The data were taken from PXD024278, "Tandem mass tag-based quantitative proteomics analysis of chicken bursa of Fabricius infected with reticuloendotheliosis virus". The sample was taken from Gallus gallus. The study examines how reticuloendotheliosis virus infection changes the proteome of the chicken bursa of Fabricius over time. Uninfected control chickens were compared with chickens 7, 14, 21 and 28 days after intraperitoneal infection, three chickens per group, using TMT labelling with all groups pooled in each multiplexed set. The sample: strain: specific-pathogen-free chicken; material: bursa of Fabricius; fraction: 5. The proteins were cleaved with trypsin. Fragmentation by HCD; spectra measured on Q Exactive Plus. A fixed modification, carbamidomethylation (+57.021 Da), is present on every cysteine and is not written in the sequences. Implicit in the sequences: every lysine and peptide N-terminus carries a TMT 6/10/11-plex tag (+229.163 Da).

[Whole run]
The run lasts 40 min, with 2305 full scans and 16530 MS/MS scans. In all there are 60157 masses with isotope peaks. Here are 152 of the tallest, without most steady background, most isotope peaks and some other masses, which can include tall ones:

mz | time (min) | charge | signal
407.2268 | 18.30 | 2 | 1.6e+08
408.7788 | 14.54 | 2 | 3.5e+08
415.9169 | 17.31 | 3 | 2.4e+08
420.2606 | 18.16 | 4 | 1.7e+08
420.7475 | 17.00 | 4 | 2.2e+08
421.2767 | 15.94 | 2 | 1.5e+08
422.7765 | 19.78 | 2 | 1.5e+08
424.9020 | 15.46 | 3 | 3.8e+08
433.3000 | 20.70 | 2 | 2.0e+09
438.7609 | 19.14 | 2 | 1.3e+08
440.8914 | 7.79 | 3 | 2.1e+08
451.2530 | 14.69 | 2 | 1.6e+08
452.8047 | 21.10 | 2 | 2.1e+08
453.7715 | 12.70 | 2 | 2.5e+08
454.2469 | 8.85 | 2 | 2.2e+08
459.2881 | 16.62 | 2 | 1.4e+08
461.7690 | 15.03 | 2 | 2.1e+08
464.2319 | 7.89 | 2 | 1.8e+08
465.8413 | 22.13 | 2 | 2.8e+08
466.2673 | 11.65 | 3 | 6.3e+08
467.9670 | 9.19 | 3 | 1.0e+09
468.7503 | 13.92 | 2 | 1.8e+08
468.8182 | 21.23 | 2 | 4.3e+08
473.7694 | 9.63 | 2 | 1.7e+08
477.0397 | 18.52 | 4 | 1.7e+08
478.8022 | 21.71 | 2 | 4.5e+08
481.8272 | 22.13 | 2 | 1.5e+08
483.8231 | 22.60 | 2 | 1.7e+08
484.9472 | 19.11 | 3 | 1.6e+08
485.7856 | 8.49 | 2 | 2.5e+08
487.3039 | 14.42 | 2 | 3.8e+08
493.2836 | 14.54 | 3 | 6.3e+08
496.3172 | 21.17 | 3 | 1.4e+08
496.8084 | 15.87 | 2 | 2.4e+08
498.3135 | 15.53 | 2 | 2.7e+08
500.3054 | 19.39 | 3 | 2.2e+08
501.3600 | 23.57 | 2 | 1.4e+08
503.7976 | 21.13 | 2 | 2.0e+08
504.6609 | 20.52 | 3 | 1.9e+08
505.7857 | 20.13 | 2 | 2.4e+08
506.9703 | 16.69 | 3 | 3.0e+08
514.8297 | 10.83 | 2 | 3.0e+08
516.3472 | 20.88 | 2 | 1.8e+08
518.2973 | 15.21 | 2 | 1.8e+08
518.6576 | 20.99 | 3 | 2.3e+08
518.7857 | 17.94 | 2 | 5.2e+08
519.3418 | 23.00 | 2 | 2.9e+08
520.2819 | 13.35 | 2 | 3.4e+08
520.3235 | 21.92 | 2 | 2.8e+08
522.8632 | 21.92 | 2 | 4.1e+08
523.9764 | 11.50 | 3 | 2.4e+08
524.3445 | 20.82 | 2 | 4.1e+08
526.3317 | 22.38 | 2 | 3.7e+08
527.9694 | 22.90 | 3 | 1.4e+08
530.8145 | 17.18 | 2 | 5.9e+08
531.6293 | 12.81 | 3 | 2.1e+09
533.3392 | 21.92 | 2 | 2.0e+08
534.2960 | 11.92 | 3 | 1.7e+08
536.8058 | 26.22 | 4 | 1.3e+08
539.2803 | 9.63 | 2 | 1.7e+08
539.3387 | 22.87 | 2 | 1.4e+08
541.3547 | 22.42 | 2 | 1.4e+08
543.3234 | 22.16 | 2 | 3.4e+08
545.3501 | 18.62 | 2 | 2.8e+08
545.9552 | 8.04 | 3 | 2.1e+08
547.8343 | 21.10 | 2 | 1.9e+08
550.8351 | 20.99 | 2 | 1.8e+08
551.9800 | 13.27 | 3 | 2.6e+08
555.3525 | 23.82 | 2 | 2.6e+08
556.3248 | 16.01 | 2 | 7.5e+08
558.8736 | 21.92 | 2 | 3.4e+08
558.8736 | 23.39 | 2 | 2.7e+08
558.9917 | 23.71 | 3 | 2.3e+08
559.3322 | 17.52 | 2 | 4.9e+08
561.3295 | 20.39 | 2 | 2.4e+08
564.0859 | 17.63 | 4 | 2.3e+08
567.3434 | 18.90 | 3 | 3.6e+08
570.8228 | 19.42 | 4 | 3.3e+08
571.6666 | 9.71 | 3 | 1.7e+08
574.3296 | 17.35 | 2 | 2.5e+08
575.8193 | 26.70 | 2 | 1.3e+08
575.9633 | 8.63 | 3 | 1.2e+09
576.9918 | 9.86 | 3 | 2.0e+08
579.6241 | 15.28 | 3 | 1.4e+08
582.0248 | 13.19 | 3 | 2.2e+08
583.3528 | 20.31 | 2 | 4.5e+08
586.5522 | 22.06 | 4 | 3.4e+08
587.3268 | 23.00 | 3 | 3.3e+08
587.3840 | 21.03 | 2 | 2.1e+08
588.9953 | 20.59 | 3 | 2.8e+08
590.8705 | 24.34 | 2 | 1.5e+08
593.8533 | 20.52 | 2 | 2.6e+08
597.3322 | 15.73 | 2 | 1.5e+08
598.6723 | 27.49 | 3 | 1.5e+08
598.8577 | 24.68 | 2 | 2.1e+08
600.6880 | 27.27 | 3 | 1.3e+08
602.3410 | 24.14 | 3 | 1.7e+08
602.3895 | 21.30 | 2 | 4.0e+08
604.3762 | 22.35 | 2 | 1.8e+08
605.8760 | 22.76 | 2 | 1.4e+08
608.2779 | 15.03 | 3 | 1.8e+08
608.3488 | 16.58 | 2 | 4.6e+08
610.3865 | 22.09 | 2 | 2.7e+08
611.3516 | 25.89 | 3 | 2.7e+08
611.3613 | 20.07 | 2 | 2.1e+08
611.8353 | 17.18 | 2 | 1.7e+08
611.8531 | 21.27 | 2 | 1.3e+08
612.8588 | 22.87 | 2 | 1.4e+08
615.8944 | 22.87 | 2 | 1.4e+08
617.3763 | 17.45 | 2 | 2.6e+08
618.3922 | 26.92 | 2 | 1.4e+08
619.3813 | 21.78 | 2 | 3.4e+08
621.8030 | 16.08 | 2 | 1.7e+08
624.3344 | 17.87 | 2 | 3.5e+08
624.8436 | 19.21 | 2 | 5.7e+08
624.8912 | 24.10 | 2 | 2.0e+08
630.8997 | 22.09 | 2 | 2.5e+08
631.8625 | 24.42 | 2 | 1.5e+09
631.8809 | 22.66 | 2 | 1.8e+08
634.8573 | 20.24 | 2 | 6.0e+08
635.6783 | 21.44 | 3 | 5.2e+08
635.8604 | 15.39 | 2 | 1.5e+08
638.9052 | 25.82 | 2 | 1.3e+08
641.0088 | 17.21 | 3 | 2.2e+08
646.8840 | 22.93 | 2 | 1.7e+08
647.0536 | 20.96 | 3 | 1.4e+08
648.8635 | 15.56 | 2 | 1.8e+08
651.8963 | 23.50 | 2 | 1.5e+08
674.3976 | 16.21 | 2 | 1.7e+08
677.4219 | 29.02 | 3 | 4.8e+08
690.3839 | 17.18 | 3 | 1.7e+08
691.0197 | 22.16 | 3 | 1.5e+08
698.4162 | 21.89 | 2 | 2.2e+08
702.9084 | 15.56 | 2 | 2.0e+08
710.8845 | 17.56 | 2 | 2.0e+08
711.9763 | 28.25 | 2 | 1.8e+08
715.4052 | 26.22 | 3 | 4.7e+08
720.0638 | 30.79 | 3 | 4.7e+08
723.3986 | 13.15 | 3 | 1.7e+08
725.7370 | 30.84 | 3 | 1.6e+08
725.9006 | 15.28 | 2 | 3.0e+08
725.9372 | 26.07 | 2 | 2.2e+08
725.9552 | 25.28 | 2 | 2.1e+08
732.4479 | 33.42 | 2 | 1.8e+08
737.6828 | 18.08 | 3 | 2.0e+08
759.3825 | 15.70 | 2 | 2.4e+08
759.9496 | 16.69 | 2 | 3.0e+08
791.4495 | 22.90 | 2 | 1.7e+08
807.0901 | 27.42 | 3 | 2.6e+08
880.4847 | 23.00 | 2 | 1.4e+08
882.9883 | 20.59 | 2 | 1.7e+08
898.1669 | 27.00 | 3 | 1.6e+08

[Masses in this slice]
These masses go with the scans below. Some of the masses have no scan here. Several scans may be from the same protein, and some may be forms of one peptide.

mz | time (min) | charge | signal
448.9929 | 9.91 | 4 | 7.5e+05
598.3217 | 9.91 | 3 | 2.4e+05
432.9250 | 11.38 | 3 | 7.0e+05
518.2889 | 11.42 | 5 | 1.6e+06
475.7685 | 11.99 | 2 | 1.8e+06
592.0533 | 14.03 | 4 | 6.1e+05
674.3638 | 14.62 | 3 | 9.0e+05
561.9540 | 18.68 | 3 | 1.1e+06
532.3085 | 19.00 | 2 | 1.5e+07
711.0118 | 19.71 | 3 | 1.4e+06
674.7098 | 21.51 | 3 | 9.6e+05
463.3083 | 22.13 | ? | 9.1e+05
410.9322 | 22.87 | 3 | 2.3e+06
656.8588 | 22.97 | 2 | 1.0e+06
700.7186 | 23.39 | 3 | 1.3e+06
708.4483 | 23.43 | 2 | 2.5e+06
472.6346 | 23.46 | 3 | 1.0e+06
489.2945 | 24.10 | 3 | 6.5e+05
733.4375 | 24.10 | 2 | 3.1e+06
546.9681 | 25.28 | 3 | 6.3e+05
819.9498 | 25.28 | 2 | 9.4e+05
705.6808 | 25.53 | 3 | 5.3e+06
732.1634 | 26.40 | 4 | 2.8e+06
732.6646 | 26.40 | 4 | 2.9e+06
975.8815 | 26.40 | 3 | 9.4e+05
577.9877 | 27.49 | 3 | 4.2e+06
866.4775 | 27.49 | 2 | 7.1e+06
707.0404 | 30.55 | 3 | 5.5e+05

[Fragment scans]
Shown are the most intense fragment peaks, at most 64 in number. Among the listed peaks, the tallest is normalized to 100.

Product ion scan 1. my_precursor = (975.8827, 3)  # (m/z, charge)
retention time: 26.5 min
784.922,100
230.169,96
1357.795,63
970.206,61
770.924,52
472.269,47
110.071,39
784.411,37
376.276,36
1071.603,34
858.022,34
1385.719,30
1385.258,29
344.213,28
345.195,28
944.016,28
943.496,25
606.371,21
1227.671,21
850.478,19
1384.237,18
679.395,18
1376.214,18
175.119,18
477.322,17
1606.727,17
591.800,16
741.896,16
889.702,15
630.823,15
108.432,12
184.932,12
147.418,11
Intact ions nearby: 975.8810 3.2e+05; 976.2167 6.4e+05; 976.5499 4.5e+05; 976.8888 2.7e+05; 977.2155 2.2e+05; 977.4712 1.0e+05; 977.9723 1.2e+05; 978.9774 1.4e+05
Ranking:
  NQPSQPSNEKPPSLLMIETK [high]
Protein: U2 snRNP-associated SURP motif-containing protein (U2SURP, A0A8V0YTU7)
Peak annotations: 230.169 is tag ion | 344.213 is b1 | 376.276 is y1 | 472.269 is b2 | 477.322 is y2 | 606.371 is y3 | 679.395 is y10++ | 784.411 is b5 | 784.922 is b10++ | 850.478 is y5 | 858.022 is y11++ | 970.206 is p-NH3+++ | 1071.603 is y15++ | 1227.671 is y18++ | 1357.795 is y10

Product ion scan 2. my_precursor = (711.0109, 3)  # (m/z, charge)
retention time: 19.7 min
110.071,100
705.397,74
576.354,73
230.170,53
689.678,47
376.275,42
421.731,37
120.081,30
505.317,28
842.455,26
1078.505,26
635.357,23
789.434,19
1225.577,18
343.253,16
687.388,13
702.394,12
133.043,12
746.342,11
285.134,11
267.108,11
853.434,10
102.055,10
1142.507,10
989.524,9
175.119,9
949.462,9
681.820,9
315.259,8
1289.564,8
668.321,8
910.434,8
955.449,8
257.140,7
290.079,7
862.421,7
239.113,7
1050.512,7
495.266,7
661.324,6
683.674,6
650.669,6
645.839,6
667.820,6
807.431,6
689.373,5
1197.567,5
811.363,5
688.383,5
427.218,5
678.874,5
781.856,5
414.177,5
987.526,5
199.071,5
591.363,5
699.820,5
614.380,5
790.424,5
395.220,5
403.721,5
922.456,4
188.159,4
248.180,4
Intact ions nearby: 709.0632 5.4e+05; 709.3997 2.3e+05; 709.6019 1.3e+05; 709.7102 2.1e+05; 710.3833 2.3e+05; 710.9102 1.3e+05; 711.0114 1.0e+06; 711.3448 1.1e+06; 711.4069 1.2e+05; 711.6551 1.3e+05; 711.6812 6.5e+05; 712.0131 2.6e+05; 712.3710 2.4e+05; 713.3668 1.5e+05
Ranking:
  LYEAM[Oxidation]CEFHEAEK [very high]
Protein: RNA polymerase-associated protein CTR9 homolog (CTR9, A0A8V0ZFS8)
Peak annotations: 102.055 is imm. E | 110.071 is imm. H | 120.081 is imm. F | 133.043 is imm. C(cam) | 230.170 is tag ion | 239.113 is internal-HE-CO | 257.140 is internal-FH-CO | 267.108 is internal-HE | 285.134 is internal-FH | 290.079 is internal-CE | 315.259 is a1 | 343.253 is b1 | 376.275 is y1 | 414.177 is internal-EFH | 421.731 is y5++ | 495.266 is y6++ | 505.317 is y2 | 576.354 is y3 | 635.357 is b3 | 687.388 is y4-H2O | 688.383 is b4-H2O | 689.678 is p-CH4SO+++ | 705.397 is y4 | 789.434 is b5-CH4SO | 842.455 is y5 | 853.434 is b5 | 949.462 is b6-CH4SO | 989.524 is y6 | 1078.505 is b7-CH4SO | 1142.507 is b7 | 1225.577 is b8-CH4SO | 1289.564 is b8

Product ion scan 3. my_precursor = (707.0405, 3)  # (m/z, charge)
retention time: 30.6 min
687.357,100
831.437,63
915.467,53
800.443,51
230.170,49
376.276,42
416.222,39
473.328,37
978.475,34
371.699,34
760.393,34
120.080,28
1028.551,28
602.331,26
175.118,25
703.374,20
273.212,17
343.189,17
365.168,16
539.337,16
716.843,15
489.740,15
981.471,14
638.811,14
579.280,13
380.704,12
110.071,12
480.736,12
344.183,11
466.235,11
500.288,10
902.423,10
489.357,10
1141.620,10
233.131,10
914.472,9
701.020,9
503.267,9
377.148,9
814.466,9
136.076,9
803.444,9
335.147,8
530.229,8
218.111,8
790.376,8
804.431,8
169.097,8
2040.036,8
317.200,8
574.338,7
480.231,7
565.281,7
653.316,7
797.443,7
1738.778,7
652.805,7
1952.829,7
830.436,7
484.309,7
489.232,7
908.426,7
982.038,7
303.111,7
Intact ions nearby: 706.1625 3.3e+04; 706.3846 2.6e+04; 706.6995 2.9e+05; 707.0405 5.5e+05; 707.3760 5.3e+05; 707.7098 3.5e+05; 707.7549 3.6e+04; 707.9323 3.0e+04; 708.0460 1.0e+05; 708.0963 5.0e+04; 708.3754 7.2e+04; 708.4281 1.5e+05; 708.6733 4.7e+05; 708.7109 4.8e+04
Ranking:
  ESGVTGAM[Oxidation]LLDLPACALR [very high]
Protein: Deoxynucleoside triphosphate triphosphohydrolase SAMHD1 (SAMHD1, Q5ZJL9)
Peak annotations: 169.097 is internal-PA | 175.118 is y1 | 230.170 is tag ion | 303.111 is internal-ACA | 344.183 is y6++ | 377.148 is internal-TGAM[Oxidation] | 489.232 is internal-M[Oxidation]LLD | 503.267 is b3 | 574.338 is a4 | 602.331 is b4 | 687.357 is y6 | 703.374 is b5 | 760.393 is b6 | 800.443 is y7 | 803.444 is a7 | 831.437 is b7 | 914.472 is b8-CH4SO | 915.467 is y8 | 978.475 is b8 | 1028.551 is y9 | 1141.620 is y10

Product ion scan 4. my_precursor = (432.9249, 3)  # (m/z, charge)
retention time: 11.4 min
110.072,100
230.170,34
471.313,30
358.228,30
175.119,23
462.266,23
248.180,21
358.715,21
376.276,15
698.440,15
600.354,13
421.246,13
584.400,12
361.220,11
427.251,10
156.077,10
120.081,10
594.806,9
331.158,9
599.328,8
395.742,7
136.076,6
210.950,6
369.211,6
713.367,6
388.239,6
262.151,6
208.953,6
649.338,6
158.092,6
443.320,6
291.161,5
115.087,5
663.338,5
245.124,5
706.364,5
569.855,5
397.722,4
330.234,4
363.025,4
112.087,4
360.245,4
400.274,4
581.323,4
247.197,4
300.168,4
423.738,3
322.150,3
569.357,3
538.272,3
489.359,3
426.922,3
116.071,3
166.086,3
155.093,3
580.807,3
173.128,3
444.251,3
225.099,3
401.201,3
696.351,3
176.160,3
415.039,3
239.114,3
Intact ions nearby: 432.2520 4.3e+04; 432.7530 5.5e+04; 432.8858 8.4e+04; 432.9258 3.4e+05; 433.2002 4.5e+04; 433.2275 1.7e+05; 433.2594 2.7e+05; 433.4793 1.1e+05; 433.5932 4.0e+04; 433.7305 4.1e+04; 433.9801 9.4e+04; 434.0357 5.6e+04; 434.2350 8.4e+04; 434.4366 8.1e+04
Ranking:
  QLINHTVSR [very high]
Protein: Mitochondrial ribonuclease P catalytic subunit (PRORP, A0A8V0XUJ9)
Peak annotations: 110.072 is imm. H | 112.087 is imm. R-NH3 | 158.092 is y1-NH3 | 175.119 is y1 | 230.170 is tag ion | 239.114 is internal-HT | 245.124 is y2-NH3 | 262.151 is y2 | 291.161 is y5-H2O++ | 300.168 is y5++ | 330.234 is a1 | 358.228 is b1 | 361.220 is y3 | 426.922 is p-H2O+++ | 427.251 is p-NH3+++ | 443.320 is a2 | 444.251 is y4-H2O | 462.266 is y4 | 471.313 is b2 | 581.323 is y5-H2O | 584.400 is b3 | 599.328 is y5 | 696.351 is y6-NH3 | 698.440 is b4 | 713.367 is y6

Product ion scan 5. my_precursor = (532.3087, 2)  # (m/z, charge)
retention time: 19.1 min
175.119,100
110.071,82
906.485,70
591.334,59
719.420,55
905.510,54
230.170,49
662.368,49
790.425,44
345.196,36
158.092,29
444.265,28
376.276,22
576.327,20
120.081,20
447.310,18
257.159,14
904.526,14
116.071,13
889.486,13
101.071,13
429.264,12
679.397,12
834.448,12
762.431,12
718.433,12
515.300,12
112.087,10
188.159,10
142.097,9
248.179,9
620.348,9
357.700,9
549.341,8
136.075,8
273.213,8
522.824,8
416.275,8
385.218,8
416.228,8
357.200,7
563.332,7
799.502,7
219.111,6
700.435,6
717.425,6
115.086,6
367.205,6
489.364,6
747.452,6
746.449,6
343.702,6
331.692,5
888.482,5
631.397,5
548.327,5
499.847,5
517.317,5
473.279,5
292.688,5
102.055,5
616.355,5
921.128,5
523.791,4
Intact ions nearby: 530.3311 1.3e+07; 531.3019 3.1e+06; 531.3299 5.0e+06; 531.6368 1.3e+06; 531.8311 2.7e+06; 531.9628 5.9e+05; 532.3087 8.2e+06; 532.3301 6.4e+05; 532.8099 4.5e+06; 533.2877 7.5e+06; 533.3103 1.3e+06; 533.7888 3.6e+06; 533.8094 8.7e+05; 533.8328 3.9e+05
Ranking:
  DVFAQVR [very high]
Protein: RNA polymerase-associated protein CTR9 homolog (CTR9, A0A8V0ZFS8)
Peak annotations: 101.071 is imm. Q | 112.087 is imm. R-NH3 | 120.081 is imm. F | 158.092 is y1-NH3 | 175.119 is y1 | 219.111 is internal-FA | 230.170 is tag ion | 257.159 is y2-NH3 | 345.196 is b1 | 385.218 is y3-NH3 | 416.275 is a2 | 444.265 is b2 | 473.279 is y4 | 523.791 is p-NH3++ | 563.332 is a3 | 591.334 is b3 | 620.348 is y5 | 662.368 is b4 | 719.420 is y6 | 762.431 is a5 | 790.425 is b5 | 889.486 is b6

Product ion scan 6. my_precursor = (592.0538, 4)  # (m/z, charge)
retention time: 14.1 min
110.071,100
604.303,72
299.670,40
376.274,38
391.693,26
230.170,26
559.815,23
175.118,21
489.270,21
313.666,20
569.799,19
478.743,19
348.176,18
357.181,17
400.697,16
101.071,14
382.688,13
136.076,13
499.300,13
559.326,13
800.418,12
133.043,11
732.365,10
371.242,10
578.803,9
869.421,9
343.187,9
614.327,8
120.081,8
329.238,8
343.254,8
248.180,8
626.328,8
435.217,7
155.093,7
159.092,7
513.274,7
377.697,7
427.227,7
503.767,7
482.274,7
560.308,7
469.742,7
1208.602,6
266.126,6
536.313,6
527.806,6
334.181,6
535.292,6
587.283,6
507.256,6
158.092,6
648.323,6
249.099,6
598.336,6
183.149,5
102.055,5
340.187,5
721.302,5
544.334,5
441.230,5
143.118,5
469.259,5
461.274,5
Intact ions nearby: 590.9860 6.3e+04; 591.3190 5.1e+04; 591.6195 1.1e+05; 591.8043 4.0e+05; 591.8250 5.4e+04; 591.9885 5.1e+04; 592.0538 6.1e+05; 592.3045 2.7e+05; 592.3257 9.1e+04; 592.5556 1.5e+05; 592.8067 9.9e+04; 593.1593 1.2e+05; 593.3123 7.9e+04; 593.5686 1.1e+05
Ranking:
  VCHSSVGISPLEHQPSSGTR selected as M+1 [very high]
Protein: Papilin (PAPLN, A0A8V0ZGF6)
Peak annotations: 101.071 is imm. Q | 102.055 is imm. E | 110.071 is imm. H | 133.043 is imm. C(cam) | 158.092 is y1-NH3 | 175.118 is y1 | 230.170 is tag ion | 266.126 is internal-HQ | 313.666 is b3++ | 329.238 is b1 | 340.187 is internal-PLE | 348.176 is b4-H2O++ | 357.181 is b4++ | 391.693 is b5-H2O++ | 400.697 is b5++ | 435.217 is y8++ | 441.230 is b6-H2O++ | 461.274 is a2 | 469.742 is b7-H2O++ | 478.743 is b7++ | 489.270 is b2 | 507.256 is y5 | 535.292 is b8++ | 569.799 is b9-H2O++ | 578.803 is b9++ | 587.283 is y6-NH3 | 598.336 is a3 | 604.303 is y6 | 626.328 is b3 | 648.323 is y12++ | 732.365 is y7 | 869.421 is y8 | 1208.602 is y11

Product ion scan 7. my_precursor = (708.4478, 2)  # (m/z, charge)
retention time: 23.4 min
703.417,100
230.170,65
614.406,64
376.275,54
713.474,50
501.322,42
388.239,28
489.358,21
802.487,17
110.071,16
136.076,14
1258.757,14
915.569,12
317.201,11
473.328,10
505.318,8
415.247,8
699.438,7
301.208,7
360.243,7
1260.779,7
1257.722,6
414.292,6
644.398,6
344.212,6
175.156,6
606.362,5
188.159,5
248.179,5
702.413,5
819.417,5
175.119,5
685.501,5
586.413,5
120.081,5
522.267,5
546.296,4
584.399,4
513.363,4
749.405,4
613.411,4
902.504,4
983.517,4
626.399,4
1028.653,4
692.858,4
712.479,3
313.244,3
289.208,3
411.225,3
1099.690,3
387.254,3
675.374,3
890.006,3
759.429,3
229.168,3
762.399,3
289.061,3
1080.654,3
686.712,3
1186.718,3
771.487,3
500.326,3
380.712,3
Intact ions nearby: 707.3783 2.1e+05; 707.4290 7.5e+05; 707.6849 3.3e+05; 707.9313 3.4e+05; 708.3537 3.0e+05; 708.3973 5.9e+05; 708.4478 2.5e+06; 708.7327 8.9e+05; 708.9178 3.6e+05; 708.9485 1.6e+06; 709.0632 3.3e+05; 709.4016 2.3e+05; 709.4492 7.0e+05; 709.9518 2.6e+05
Ranking:
  SAILVPTEK [very high]
Protein: Microtubule-associated protein (MAP2, A0A8V0YHA8)
Peak annotations: 230.170 is tag ion | 289.208 is a1 | 317.201 is b1 | 360.243 is a2 | 376.275 is y1 | 388.239 is b2 | 473.328 is a3 | 501.322 is b3 | 505.318 is y2 | 586.413 is a4 | 606.362 is y3 | 614.406 is b4 | 699.438 is p-H2O++ | 703.417 is y4 | 713.474 is b5 | 802.487 is y5 | 915.569 is y6 | 1028.653 is y7 | 1099.690 is y8

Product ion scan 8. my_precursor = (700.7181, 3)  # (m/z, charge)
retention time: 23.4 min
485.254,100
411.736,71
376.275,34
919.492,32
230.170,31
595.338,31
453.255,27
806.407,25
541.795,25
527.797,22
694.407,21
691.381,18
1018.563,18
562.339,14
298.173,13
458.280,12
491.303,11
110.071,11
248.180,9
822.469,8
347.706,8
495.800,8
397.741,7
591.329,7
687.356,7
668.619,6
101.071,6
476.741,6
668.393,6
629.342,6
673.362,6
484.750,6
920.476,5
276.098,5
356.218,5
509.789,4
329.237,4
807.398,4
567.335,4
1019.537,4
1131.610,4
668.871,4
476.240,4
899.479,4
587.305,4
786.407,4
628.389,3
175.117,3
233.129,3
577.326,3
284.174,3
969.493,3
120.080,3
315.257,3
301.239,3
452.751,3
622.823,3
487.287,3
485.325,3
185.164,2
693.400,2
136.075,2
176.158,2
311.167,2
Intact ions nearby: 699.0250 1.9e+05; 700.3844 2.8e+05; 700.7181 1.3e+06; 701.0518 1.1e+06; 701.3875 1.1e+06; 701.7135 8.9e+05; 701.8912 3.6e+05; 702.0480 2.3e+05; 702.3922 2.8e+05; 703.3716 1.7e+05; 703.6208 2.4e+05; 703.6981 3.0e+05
Ranking:
  VEHVQM[Oxidation]IVLDEADK [very high]
Protein: Probable ATP-dependent RNA helicase DDX6 (DDX6, Q5ZKB9)
Peak annotations: 101.071 is imm. Q | 110.071 is imm. H | 230.170 is tag ion | 276.098 is internal-QM[Oxidation] | 298.173 is b3++ | 301.239 is a1 | 329.237 is b1 | 347.706 is b4++ | 376.275 is y1 | 411.736 is b5++ | 458.280 is b2 | 476.741 is b6-NH3++ | 485.254 is b6++ | 491.303 is y2 | 541.795 is b7++ | 562.339 is y3 | 577.326 is b3-H2O | 591.329 is b8++ | 595.338 is b3 | 691.381 is y4 | 694.407 is b4 | 806.407 is y5 | 822.469 is b5 | 919.492 is y6 | 969.493 is b6 | 1018.563 is y7

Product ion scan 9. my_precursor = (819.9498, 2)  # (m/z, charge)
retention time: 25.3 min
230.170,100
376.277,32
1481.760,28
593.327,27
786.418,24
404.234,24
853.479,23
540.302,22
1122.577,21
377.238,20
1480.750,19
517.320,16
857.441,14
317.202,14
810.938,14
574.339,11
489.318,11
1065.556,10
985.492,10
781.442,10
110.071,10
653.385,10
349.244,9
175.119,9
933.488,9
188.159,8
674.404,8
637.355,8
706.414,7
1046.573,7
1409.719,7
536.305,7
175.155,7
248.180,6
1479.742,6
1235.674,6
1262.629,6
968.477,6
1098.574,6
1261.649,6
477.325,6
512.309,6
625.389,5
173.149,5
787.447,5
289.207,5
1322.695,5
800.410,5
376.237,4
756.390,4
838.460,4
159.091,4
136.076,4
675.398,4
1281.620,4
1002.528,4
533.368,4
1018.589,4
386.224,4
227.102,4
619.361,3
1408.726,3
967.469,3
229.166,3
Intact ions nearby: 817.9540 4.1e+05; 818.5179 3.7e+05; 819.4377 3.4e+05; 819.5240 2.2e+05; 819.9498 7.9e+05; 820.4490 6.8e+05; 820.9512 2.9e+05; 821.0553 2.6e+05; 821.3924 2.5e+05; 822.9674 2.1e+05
Ranking:
  SSIGPDFIGCK [very high]
Protein: SEA domain-containing protein (A0A8V1AE66)
Peak annotations: 230.170 is tag ion | 289.207 is a1 | 317.202 is b1 | 376.237 is a2 | 376.277 is y1 | 386.224 is b2-H2O | 404.234 is b2 | 489.318 is a3 | 517.320 is b3 | 536.305 is y2 | 574.339 is b4 | 593.327 is y3 | 653.385 is b5-H2O | 706.414 is y4 | 786.418 is b6 | 810.938 is p-H2O++ | 853.479 is y5 | 933.488 is b7 | 1046.573 is b8 | 1065.556 is y7 | 1122.577 is y8 | 1235.674 is y9 | 1322.695 is y10

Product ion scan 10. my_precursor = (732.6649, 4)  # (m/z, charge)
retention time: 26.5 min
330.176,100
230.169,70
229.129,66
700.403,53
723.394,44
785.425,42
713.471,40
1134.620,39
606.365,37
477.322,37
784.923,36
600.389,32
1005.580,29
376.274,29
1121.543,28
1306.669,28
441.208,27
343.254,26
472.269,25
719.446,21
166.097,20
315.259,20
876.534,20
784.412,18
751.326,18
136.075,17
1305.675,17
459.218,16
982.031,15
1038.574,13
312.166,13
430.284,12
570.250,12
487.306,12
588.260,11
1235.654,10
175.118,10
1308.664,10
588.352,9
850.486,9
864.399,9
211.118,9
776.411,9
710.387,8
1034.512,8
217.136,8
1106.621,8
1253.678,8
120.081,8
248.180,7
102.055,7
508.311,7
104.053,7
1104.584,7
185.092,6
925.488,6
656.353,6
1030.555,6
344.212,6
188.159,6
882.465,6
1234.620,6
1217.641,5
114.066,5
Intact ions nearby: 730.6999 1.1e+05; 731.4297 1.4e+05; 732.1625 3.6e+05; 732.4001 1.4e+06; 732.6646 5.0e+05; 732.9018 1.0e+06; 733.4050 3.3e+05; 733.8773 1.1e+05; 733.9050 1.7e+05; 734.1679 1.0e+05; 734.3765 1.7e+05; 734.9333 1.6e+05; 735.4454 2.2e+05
Ranking:
  NQPSQPSNEKPPSLLMIETK selected as M+2 [very high]
Protein: U2 snRNP-associated SURP motif-containing protein (U2SURP, A0A8V0YTU7)
Peak annotations: 102.055 is imm. E | 104.053 is imm. M | 230.169 is tag ion | 344.212 is b1 | 376.274 is y1 | 441.208 is internal-QPSQ | 472.269 is b2 | 477.322 is y2 | 508.311 is internal-PPSLL | 588.352 is y3-H2O | 606.365 is y3 | 656.353 is b4 | 719.446 is y4 | 776.411 is b10-NH3++ | 784.412 is b5 | 784.923 is b10++ | 785.425 is b10++ iso1 | 850.486 is y5 | 925.488 is b13++ | 982.031 is b14++ | 1038.574 is b15++

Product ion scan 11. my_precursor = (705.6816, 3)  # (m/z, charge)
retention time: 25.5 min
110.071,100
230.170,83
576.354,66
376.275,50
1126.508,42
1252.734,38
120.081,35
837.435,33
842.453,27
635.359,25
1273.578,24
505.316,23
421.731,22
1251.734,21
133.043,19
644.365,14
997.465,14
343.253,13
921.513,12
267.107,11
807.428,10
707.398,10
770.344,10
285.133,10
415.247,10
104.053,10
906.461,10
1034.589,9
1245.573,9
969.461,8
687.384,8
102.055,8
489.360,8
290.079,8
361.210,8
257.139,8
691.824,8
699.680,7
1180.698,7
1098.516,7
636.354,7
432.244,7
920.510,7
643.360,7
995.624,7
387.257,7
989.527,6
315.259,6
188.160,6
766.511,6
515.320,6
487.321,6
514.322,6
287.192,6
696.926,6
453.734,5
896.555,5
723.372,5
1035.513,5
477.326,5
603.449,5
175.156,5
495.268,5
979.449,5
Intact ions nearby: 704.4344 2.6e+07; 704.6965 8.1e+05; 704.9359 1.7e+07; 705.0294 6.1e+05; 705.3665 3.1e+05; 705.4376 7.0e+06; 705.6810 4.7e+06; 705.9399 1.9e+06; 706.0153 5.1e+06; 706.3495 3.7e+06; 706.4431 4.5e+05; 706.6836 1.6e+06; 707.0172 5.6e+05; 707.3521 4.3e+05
Against scan 2, the neutral mass is about 15.99 Da lighter. The peaks in common include scan 2's b3, y1, y2, y3, y5, y5++, y6 and y6++. Shifted by that mass: scan 2's b5 to 837.435, b7 to 1126.508, b8 to 1273.578.
Ranking:
  LYEAMCEFHEAEK [very high]
Protein: RNA polymerase-associated protein CTR9 homolog (CTR9, A0A8V0ZFS8)
Peak annotations: 102.055 is imm. E | 104.053 is imm. M | 110.071 is imm. H | 120.081 is imm. F | 133.043 is imm. C(cam) | 230.170 is tag ion | 257.139 is internal-FH-CO | 267.107 is internal-HE | 285.133 is internal-FH | 290.079 is internal-CE | 315.259 is a1 | 343.253 is b1 | 376.275 is y1 | 421.731 is y5++ | 495.268 is y6++ | 505.316 is y2 | 576.354 is y3 | 635.359 is b3 | 687.384 is y4-H2O | 699.680 is p-H2O+++ | 770.344 is b10++ | 837.435 is b5 | 842.453 is y5 | 979.449 is b6-H2O | 989.527 is y6 | 997.465 is b6 | 1098.516 is a7 | 1126.508 is b7 | 1245.573 is a8 | 1273.578 is b8

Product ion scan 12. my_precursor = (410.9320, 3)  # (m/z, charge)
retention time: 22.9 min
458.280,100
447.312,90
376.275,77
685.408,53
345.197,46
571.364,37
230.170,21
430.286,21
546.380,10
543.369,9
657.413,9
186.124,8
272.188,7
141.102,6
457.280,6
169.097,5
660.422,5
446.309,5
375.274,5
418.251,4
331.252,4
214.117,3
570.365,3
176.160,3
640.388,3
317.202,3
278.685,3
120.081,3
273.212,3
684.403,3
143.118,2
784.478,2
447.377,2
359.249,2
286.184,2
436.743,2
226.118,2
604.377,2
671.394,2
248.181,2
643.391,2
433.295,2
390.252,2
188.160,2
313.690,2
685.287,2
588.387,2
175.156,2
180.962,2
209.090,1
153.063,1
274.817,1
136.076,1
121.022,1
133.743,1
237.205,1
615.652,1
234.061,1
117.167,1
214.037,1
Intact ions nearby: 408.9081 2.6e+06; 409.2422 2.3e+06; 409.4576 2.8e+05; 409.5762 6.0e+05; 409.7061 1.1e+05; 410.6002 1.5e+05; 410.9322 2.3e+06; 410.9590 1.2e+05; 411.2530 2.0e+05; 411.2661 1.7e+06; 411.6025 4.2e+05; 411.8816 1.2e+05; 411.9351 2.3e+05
Ranking:
  EVLNVAK [moderate]
  EVLNAVK [very low]
The peaks leave doubt about the order of one residue pair.
Peak annotations for the first candidate: 186.124 is internal-NV-CO | 214.117 is internal-NV | 230.170 is tag ion | 359.249 is y1-NH3 | 376.275 is y1 | 430.286 is a2 | 447.312 is y2 | 458.280 is b2 | 543.369 is a3 | 546.380 is y3 | 571.364 is b3 | 643.391 is y4-NH3 | 657.413 is a4 | 660.422 is y4 | 685.408 is b4 | 784.478 is b5

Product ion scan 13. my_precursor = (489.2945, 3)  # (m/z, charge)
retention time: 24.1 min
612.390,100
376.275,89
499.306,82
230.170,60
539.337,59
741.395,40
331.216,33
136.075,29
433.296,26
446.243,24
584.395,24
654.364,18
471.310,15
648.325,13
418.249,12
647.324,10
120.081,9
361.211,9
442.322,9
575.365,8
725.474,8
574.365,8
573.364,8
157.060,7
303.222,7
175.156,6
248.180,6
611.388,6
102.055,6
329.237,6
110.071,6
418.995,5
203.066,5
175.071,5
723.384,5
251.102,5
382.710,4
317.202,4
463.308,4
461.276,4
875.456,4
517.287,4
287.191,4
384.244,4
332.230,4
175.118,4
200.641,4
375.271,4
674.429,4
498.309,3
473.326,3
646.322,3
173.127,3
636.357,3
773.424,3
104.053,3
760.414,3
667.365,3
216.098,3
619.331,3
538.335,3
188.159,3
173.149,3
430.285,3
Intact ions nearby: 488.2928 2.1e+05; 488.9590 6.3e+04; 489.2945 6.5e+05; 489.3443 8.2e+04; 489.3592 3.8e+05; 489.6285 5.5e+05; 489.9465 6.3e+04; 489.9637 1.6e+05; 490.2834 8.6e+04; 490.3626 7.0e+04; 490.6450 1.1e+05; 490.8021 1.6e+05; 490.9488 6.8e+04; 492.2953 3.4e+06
Ranking:
  TPALISDYK [very high]
Protein: DNA topoisomerase 2-beta (TOP2B, O42131)
Peak annotations: 136.075 is imm. Y | 175.071 is internal-SD-CO | 203.066 is internal-SD | 230.170 is tag ion | 303.222 is a1 | 331.216 is b1 | 376.275 is y1 | 471.310 is a3 | 499.306 is b3 | 539.337 is y2 | 584.395 is a4 | 612.390 is b4 | 636.357 is y3-H2O | 654.364 is y3 | 723.384 is y4-H2O | 725.474 is b5 | 741.395 is y4

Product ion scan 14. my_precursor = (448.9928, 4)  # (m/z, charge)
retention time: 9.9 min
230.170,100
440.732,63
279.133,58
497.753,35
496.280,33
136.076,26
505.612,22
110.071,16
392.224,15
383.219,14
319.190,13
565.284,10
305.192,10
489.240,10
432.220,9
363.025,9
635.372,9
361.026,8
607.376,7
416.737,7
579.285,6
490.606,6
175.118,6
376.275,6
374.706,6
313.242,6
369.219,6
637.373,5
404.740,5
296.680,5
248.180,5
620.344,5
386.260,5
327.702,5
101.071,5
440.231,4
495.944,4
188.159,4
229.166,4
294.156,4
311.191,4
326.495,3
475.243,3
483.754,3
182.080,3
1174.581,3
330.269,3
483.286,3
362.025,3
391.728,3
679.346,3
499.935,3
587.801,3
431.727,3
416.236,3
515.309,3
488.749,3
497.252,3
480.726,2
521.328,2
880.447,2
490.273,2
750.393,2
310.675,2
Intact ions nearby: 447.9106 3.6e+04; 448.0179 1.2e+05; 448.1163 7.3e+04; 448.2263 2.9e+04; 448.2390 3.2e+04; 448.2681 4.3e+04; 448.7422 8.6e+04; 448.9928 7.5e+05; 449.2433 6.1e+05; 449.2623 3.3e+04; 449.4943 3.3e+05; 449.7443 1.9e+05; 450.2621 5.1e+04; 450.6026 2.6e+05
Ranking:
  RGGHQN[Deamidated]NYKPY [high]
Protein: Heterogeneous nuclear ribonucleoprotein A/B (HNRNPAB, A0A8V0YRG0)
Peak annotations: 101.071 is imm. Q | 110.071 is imm. H | 136.076 is imm. Y | 182.080 is y1 | 230.170 is tag ion | 279.133 is y2 | 294.156 is b6+++ | 310.675 is b4-NH3++ | 319.190 is b4++ | 374.706 is b5-NH3++ | 383.219 is b5++ | 431.727 is b6-H2O++ | 432.220 is b6-NH3++ | 440.732 is b6++ | 483.286 is b3-NH3 | 488.749 is b7-H2O++ | 489.240 is b7-NH3++ | 497.753 is b7++ | 505.612 is b9+++ | 521.328 is internal-YK | 579.285 is b8++ | 620.344 is b4-NH3 | 635.372 is internal-NYK | 637.373 is b4 | 750.393 is internal-N[Deamidated]NYK

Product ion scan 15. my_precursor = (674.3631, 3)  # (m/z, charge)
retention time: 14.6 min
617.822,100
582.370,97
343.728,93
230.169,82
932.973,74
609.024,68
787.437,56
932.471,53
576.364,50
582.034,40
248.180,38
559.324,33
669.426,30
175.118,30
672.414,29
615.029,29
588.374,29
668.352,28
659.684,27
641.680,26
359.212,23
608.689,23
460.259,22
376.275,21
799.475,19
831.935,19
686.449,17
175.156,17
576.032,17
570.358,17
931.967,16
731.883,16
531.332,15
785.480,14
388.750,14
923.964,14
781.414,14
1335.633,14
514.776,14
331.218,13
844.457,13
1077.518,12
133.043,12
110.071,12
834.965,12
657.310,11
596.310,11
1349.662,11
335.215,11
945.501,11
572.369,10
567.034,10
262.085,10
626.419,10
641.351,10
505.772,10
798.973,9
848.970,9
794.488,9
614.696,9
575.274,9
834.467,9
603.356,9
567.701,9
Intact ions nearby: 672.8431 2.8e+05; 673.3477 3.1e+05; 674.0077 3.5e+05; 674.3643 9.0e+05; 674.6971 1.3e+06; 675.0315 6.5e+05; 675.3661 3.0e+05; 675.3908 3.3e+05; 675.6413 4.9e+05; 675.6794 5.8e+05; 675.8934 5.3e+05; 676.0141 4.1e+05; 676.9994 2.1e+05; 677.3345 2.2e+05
Ranking:
  ETVIDGTTCEPGKR [very high]
Protein: Papilin (PAPLN, A0A8V0ZGF6)
Peak annotations: 133.043 is imm. C(cam) | 175.118 is y1 | 230.169 is tag ion | 331.218 is a1 | 335.215 is y4-NH3++ | 343.728 is y4++ | 359.212 is b1 | 460.259 is b2 | 531.332 is a3 | 559.324 is b3 | 572.369 is y3-NH3 | 617.822 is y9++ | 668.352 is p-H2O+++ | 669.426 is y4-NH3 | 672.414 is b4 | 686.449 is y4 | 731.883 is y11++ | 781.414 is y12++ | 787.437 is b5 | 831.935 is y13++ | 844.457 is b6 | 945.501 is b7 | 1335.633 is b10 | 1349.662 is y10

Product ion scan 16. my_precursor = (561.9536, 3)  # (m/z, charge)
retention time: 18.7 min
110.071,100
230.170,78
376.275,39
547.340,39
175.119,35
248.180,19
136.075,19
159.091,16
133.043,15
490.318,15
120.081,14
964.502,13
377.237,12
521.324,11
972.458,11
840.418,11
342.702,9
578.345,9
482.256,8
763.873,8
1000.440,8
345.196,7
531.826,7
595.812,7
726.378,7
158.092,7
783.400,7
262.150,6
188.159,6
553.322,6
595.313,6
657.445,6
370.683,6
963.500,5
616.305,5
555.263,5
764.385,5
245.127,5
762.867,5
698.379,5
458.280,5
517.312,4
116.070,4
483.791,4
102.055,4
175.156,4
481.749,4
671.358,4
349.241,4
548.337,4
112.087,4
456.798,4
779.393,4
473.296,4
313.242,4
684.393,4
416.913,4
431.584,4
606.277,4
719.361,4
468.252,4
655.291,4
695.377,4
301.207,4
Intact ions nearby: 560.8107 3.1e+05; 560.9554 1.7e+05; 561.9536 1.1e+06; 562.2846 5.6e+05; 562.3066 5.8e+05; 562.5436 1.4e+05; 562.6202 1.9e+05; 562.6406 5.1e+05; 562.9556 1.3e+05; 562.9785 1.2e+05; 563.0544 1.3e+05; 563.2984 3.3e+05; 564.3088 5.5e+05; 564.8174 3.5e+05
Ranking:
  FWYGGCHGNK [very high]
Protein: Papilin (PAPLN, A0A8V0ZGF6)
Peak annotations: 110.071 is imm. H | 120.081 is imm. F | 133.043 is imm. C(cam) | 136.075 is imm. Y | 159.091 is imm. W | 230.170 is tag ion | 342.702 is y4++ | 349.241 is a1 | 376.275 is y1 | 377.237 is b1 | 473.296 is y2-NH3 | 490.318 is y2 | 547.340 is y3 | 684.393 is y4 | 698.379 is a3 | 726.378 is b3 | 783.400 is b4 | 840.418 is b5 | 972.458 is a6 | 1000.440 is b6

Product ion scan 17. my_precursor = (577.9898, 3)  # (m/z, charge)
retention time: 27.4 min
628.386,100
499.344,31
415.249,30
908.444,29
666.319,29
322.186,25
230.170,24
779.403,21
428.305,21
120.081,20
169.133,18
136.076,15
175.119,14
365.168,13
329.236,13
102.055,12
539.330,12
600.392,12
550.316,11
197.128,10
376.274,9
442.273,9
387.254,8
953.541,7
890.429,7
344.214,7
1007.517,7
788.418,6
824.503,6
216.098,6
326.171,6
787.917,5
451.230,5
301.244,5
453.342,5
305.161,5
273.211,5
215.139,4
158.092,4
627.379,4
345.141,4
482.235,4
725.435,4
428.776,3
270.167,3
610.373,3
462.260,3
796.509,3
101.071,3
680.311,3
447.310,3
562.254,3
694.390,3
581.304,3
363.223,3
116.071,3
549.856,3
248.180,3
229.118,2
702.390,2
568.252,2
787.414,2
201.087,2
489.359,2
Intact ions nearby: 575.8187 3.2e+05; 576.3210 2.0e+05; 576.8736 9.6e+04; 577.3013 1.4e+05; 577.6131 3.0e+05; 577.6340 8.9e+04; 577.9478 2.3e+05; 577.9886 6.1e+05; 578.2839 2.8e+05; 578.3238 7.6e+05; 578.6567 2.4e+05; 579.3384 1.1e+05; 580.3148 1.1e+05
Ranking:
  VVAEPVELSQEFR [very high]
Protein: NADH dehydrogenase [ubiquinone] iron-sulfur protein 3, mitochondrial (NDUFS3, A0A8V1A222)
Peak annotations: 101.071 is imm. Q | 102.055 is imm. E | 120.081 is imm. F | 158.092 is y1-NH3 | 169.133 is internal-PV-CO | 175.119 is y1 | 197.128 is internal-PV | 201.087 is internal-AE | 216.098 is internal-SQ | 229.118 is internal-VE | 230.170 is tag ion | 301.244 is a1 | 305.161 is y2-NH3 | 322.186 is y2 | 326.171 is internal-EPV | 329.236 is b1 | 345.141 is internal-SQE | 428.305 is b2 | 451.230 is y3 | 499.344 is b3 | 562.254 is y4-NH3 | 600.392 is a4 | 610.373 is b4-H2O | 628.386 is b4 | 666.319 is y5 | 725.435 is b5 | 779.403 is y6 | 796.509 is a6 | 824.503 is b6 | 890.429 is y7-H2O | 908.444 is y7 | 953.541 is b7 | 1007.517 is y8

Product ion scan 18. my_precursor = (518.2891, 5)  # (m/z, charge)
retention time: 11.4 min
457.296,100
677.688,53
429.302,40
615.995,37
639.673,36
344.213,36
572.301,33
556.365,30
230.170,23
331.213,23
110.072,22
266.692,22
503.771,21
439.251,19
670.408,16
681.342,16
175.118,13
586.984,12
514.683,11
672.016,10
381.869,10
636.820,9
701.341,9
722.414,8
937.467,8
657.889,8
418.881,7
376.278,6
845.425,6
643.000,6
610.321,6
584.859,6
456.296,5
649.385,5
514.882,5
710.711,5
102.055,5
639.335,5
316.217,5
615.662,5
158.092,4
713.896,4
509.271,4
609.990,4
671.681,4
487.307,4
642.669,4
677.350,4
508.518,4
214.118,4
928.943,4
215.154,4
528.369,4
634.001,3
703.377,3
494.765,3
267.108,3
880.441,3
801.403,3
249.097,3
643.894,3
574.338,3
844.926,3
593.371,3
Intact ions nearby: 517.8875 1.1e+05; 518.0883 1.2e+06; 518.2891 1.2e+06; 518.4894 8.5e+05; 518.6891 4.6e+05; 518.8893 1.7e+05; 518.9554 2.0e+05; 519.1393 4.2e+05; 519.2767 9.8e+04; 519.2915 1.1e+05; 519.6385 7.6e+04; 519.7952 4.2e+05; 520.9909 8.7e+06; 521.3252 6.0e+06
Ranking:
  GGIVNASKEEHETDEKR selected as M+1 [very high]
Protein: U2 snRNP-associated SURP motif-containing protein (U2SURP, A0A8V0YTU7)
Peak annotations: 102.055 is imm. E | 110.072 is imm. H | 158.092 is y1-NH3 | 175.118 is y1 | 214.118 is internal-VN | 230.170 is tag ion | 249.097 is internal-EH-H2O | 266.692 is y2++ | 267.108 is internal-EH | 316.217 is a2 | 331.213 is y3++ | 344.213 is b2 | 381.869 is y7+++ | 429.302 is a3 | 439.251 is y5++ | 457.296 is b3 | 487.307 is internal-KE | 494.765 is y6-H2O++ | 503.771 is y6++ | 514.683 is p-NH3^5 | 514.882 is p-NH3^5 iso1 | 528.369 is a4 | 556.365 is b4 | 572.301 is y7++ | 574.338 is internal-SKE | 584.859 is b8-NH3++ | 586.984 is y10+++ | 593.371 is b8++ | 615.995 is y11+++ | 636.820 is y8++ | 639.673 is y12+++ | 642.669 is b14+++ | 643.000 is b14+++ iso1 | 649.385 is b9-NH3++ | 657.889 is b9++ | 670.408 is b5 | 677.688 is y13+++ | 701.341 is y9++ | 703.377 is internal-SKEE | 710.711 is y14+++ | 713.896 is b10-NH3++ | 722.414 is b10++

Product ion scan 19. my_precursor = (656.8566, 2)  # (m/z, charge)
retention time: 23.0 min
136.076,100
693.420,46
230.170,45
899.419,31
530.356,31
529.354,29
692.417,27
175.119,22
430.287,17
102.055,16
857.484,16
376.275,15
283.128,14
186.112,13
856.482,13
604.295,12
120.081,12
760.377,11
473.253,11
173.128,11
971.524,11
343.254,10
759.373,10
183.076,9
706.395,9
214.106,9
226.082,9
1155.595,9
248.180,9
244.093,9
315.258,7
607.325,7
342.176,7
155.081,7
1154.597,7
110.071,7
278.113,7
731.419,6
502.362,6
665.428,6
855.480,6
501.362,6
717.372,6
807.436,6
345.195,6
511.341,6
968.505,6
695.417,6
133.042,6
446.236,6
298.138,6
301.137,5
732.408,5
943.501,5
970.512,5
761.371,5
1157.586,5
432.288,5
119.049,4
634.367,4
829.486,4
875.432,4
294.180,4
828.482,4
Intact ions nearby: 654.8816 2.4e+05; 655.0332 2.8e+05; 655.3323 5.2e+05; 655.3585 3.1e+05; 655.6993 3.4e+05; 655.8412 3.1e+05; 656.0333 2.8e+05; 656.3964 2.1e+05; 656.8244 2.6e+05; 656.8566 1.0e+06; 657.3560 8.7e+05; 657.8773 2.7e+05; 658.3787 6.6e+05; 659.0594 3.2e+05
Ranking:
  DYVVTFPSR [high]
Protein: DIS3-like exonuclease 1 (DIS3L, A0A8V0Z3V0)
Peak annotations: 120.081 is imm. F | 136.076 is imm. Y | 175.119 is y1 | 230.170 is tag ion | 342.176 is y3-NH3 | 345.195 is b1 | 607.325 is b3 | 706.395 is b4 | 807.436 is b5 | 968.505 is y8

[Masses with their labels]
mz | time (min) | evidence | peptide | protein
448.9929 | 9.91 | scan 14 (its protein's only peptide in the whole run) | RGGHQN[Deamidated]NYKPY | HNRNPAB (rests on one peptide)
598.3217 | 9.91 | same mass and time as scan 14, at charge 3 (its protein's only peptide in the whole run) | RGGHQN[Deamidated]NYKPY | HNRNPAB (rests on one peptide)
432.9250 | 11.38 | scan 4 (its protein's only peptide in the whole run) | QLINHTVSR | PRORP (rests on one peptide)
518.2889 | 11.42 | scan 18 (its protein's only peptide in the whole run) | GGIVNASKEEHETDEKR selected as M+1 | U2SURP (rests on one peptide)
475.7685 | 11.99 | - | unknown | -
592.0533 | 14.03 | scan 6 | VCHSSVGISPLEHQPSSGTR selected as M+1 | PAPLN
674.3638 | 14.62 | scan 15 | ETVIDGTTCEPGKR | PAPLN
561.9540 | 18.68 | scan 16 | FWYGGCHGNK | PAPLN
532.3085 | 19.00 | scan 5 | DVFAQVR | CTR9
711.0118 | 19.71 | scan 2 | LYEAM[Oxidation]CEFHEAEK | CTR9
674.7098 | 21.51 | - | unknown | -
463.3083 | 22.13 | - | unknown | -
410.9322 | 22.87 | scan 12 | EVLNVAK (uncertain) | -
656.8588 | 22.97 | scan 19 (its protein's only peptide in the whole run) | DYVVTFPSR | DIS3L (rests on one peptide)
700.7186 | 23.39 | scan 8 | VEHVQM[Oxidation]IVLDEADK | DDX6
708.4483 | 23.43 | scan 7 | SAILVPTEK | MAP2
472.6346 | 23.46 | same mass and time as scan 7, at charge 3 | SAILVPTEK | MAP2
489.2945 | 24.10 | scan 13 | TPALISDYK | TOP2B
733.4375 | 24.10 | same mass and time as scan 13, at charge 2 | TPALISDYK | TOP2B
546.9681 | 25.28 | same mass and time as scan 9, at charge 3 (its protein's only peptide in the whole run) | SSIGPDFIGCK | SEA domain-containing protein (A0A8V1AE66) (rests on one peptide)
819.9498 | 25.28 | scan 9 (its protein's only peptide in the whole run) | SSIGPDFIGCK | SEA domain-containing protein (A0A8V1AE66) (rests on one peptide)
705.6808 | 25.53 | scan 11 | LYEAMCEFHEAEK | CTR9
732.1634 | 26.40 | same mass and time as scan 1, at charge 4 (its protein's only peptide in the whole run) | NQPSQPSNEKPPSLLMIETK | U2SURP (rests on one peptide)
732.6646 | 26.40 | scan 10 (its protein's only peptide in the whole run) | NQPSQPSNEKPPSLLMIETK selected as M+2 | U2SURP (rests on one peptide)
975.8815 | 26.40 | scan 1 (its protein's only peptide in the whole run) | NQPSQPSNEKPPSLLMIETK | U2SURP (rests on one peptide)
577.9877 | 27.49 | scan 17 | VVAEPVELSQEFR | NDUFS3
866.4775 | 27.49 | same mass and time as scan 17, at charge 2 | VVAEPVELSQEFR | NDUFS3
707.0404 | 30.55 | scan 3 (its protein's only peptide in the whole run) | ESGVTGAM[Oxidation]LLDLPACALR | SAMHD1 (rests on one peptide)

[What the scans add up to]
- Scans 1, 10 and 18: 2 peptides of U2 snRNP-associated SURP motif-containing protein (U2SURP, A0A8V0YTU7). These scans cover residues 95-111 and 126-145 of its 998 residues.
- Scans 2, 5 and 11: 2 peptides of RNA polymerase-associated protein CTR9 homolog (CTR9, A0A8V0ZFS8). These scans cover residues 506-518 and 668-674 of its 1167 residues.
- Scans 6, 15 and 16: 3 peptides of Papilin (PAPLN, A0A8V0ZGF6). These scans cover residues 154-167, 830-839 and 851-870 of its 1391 residues.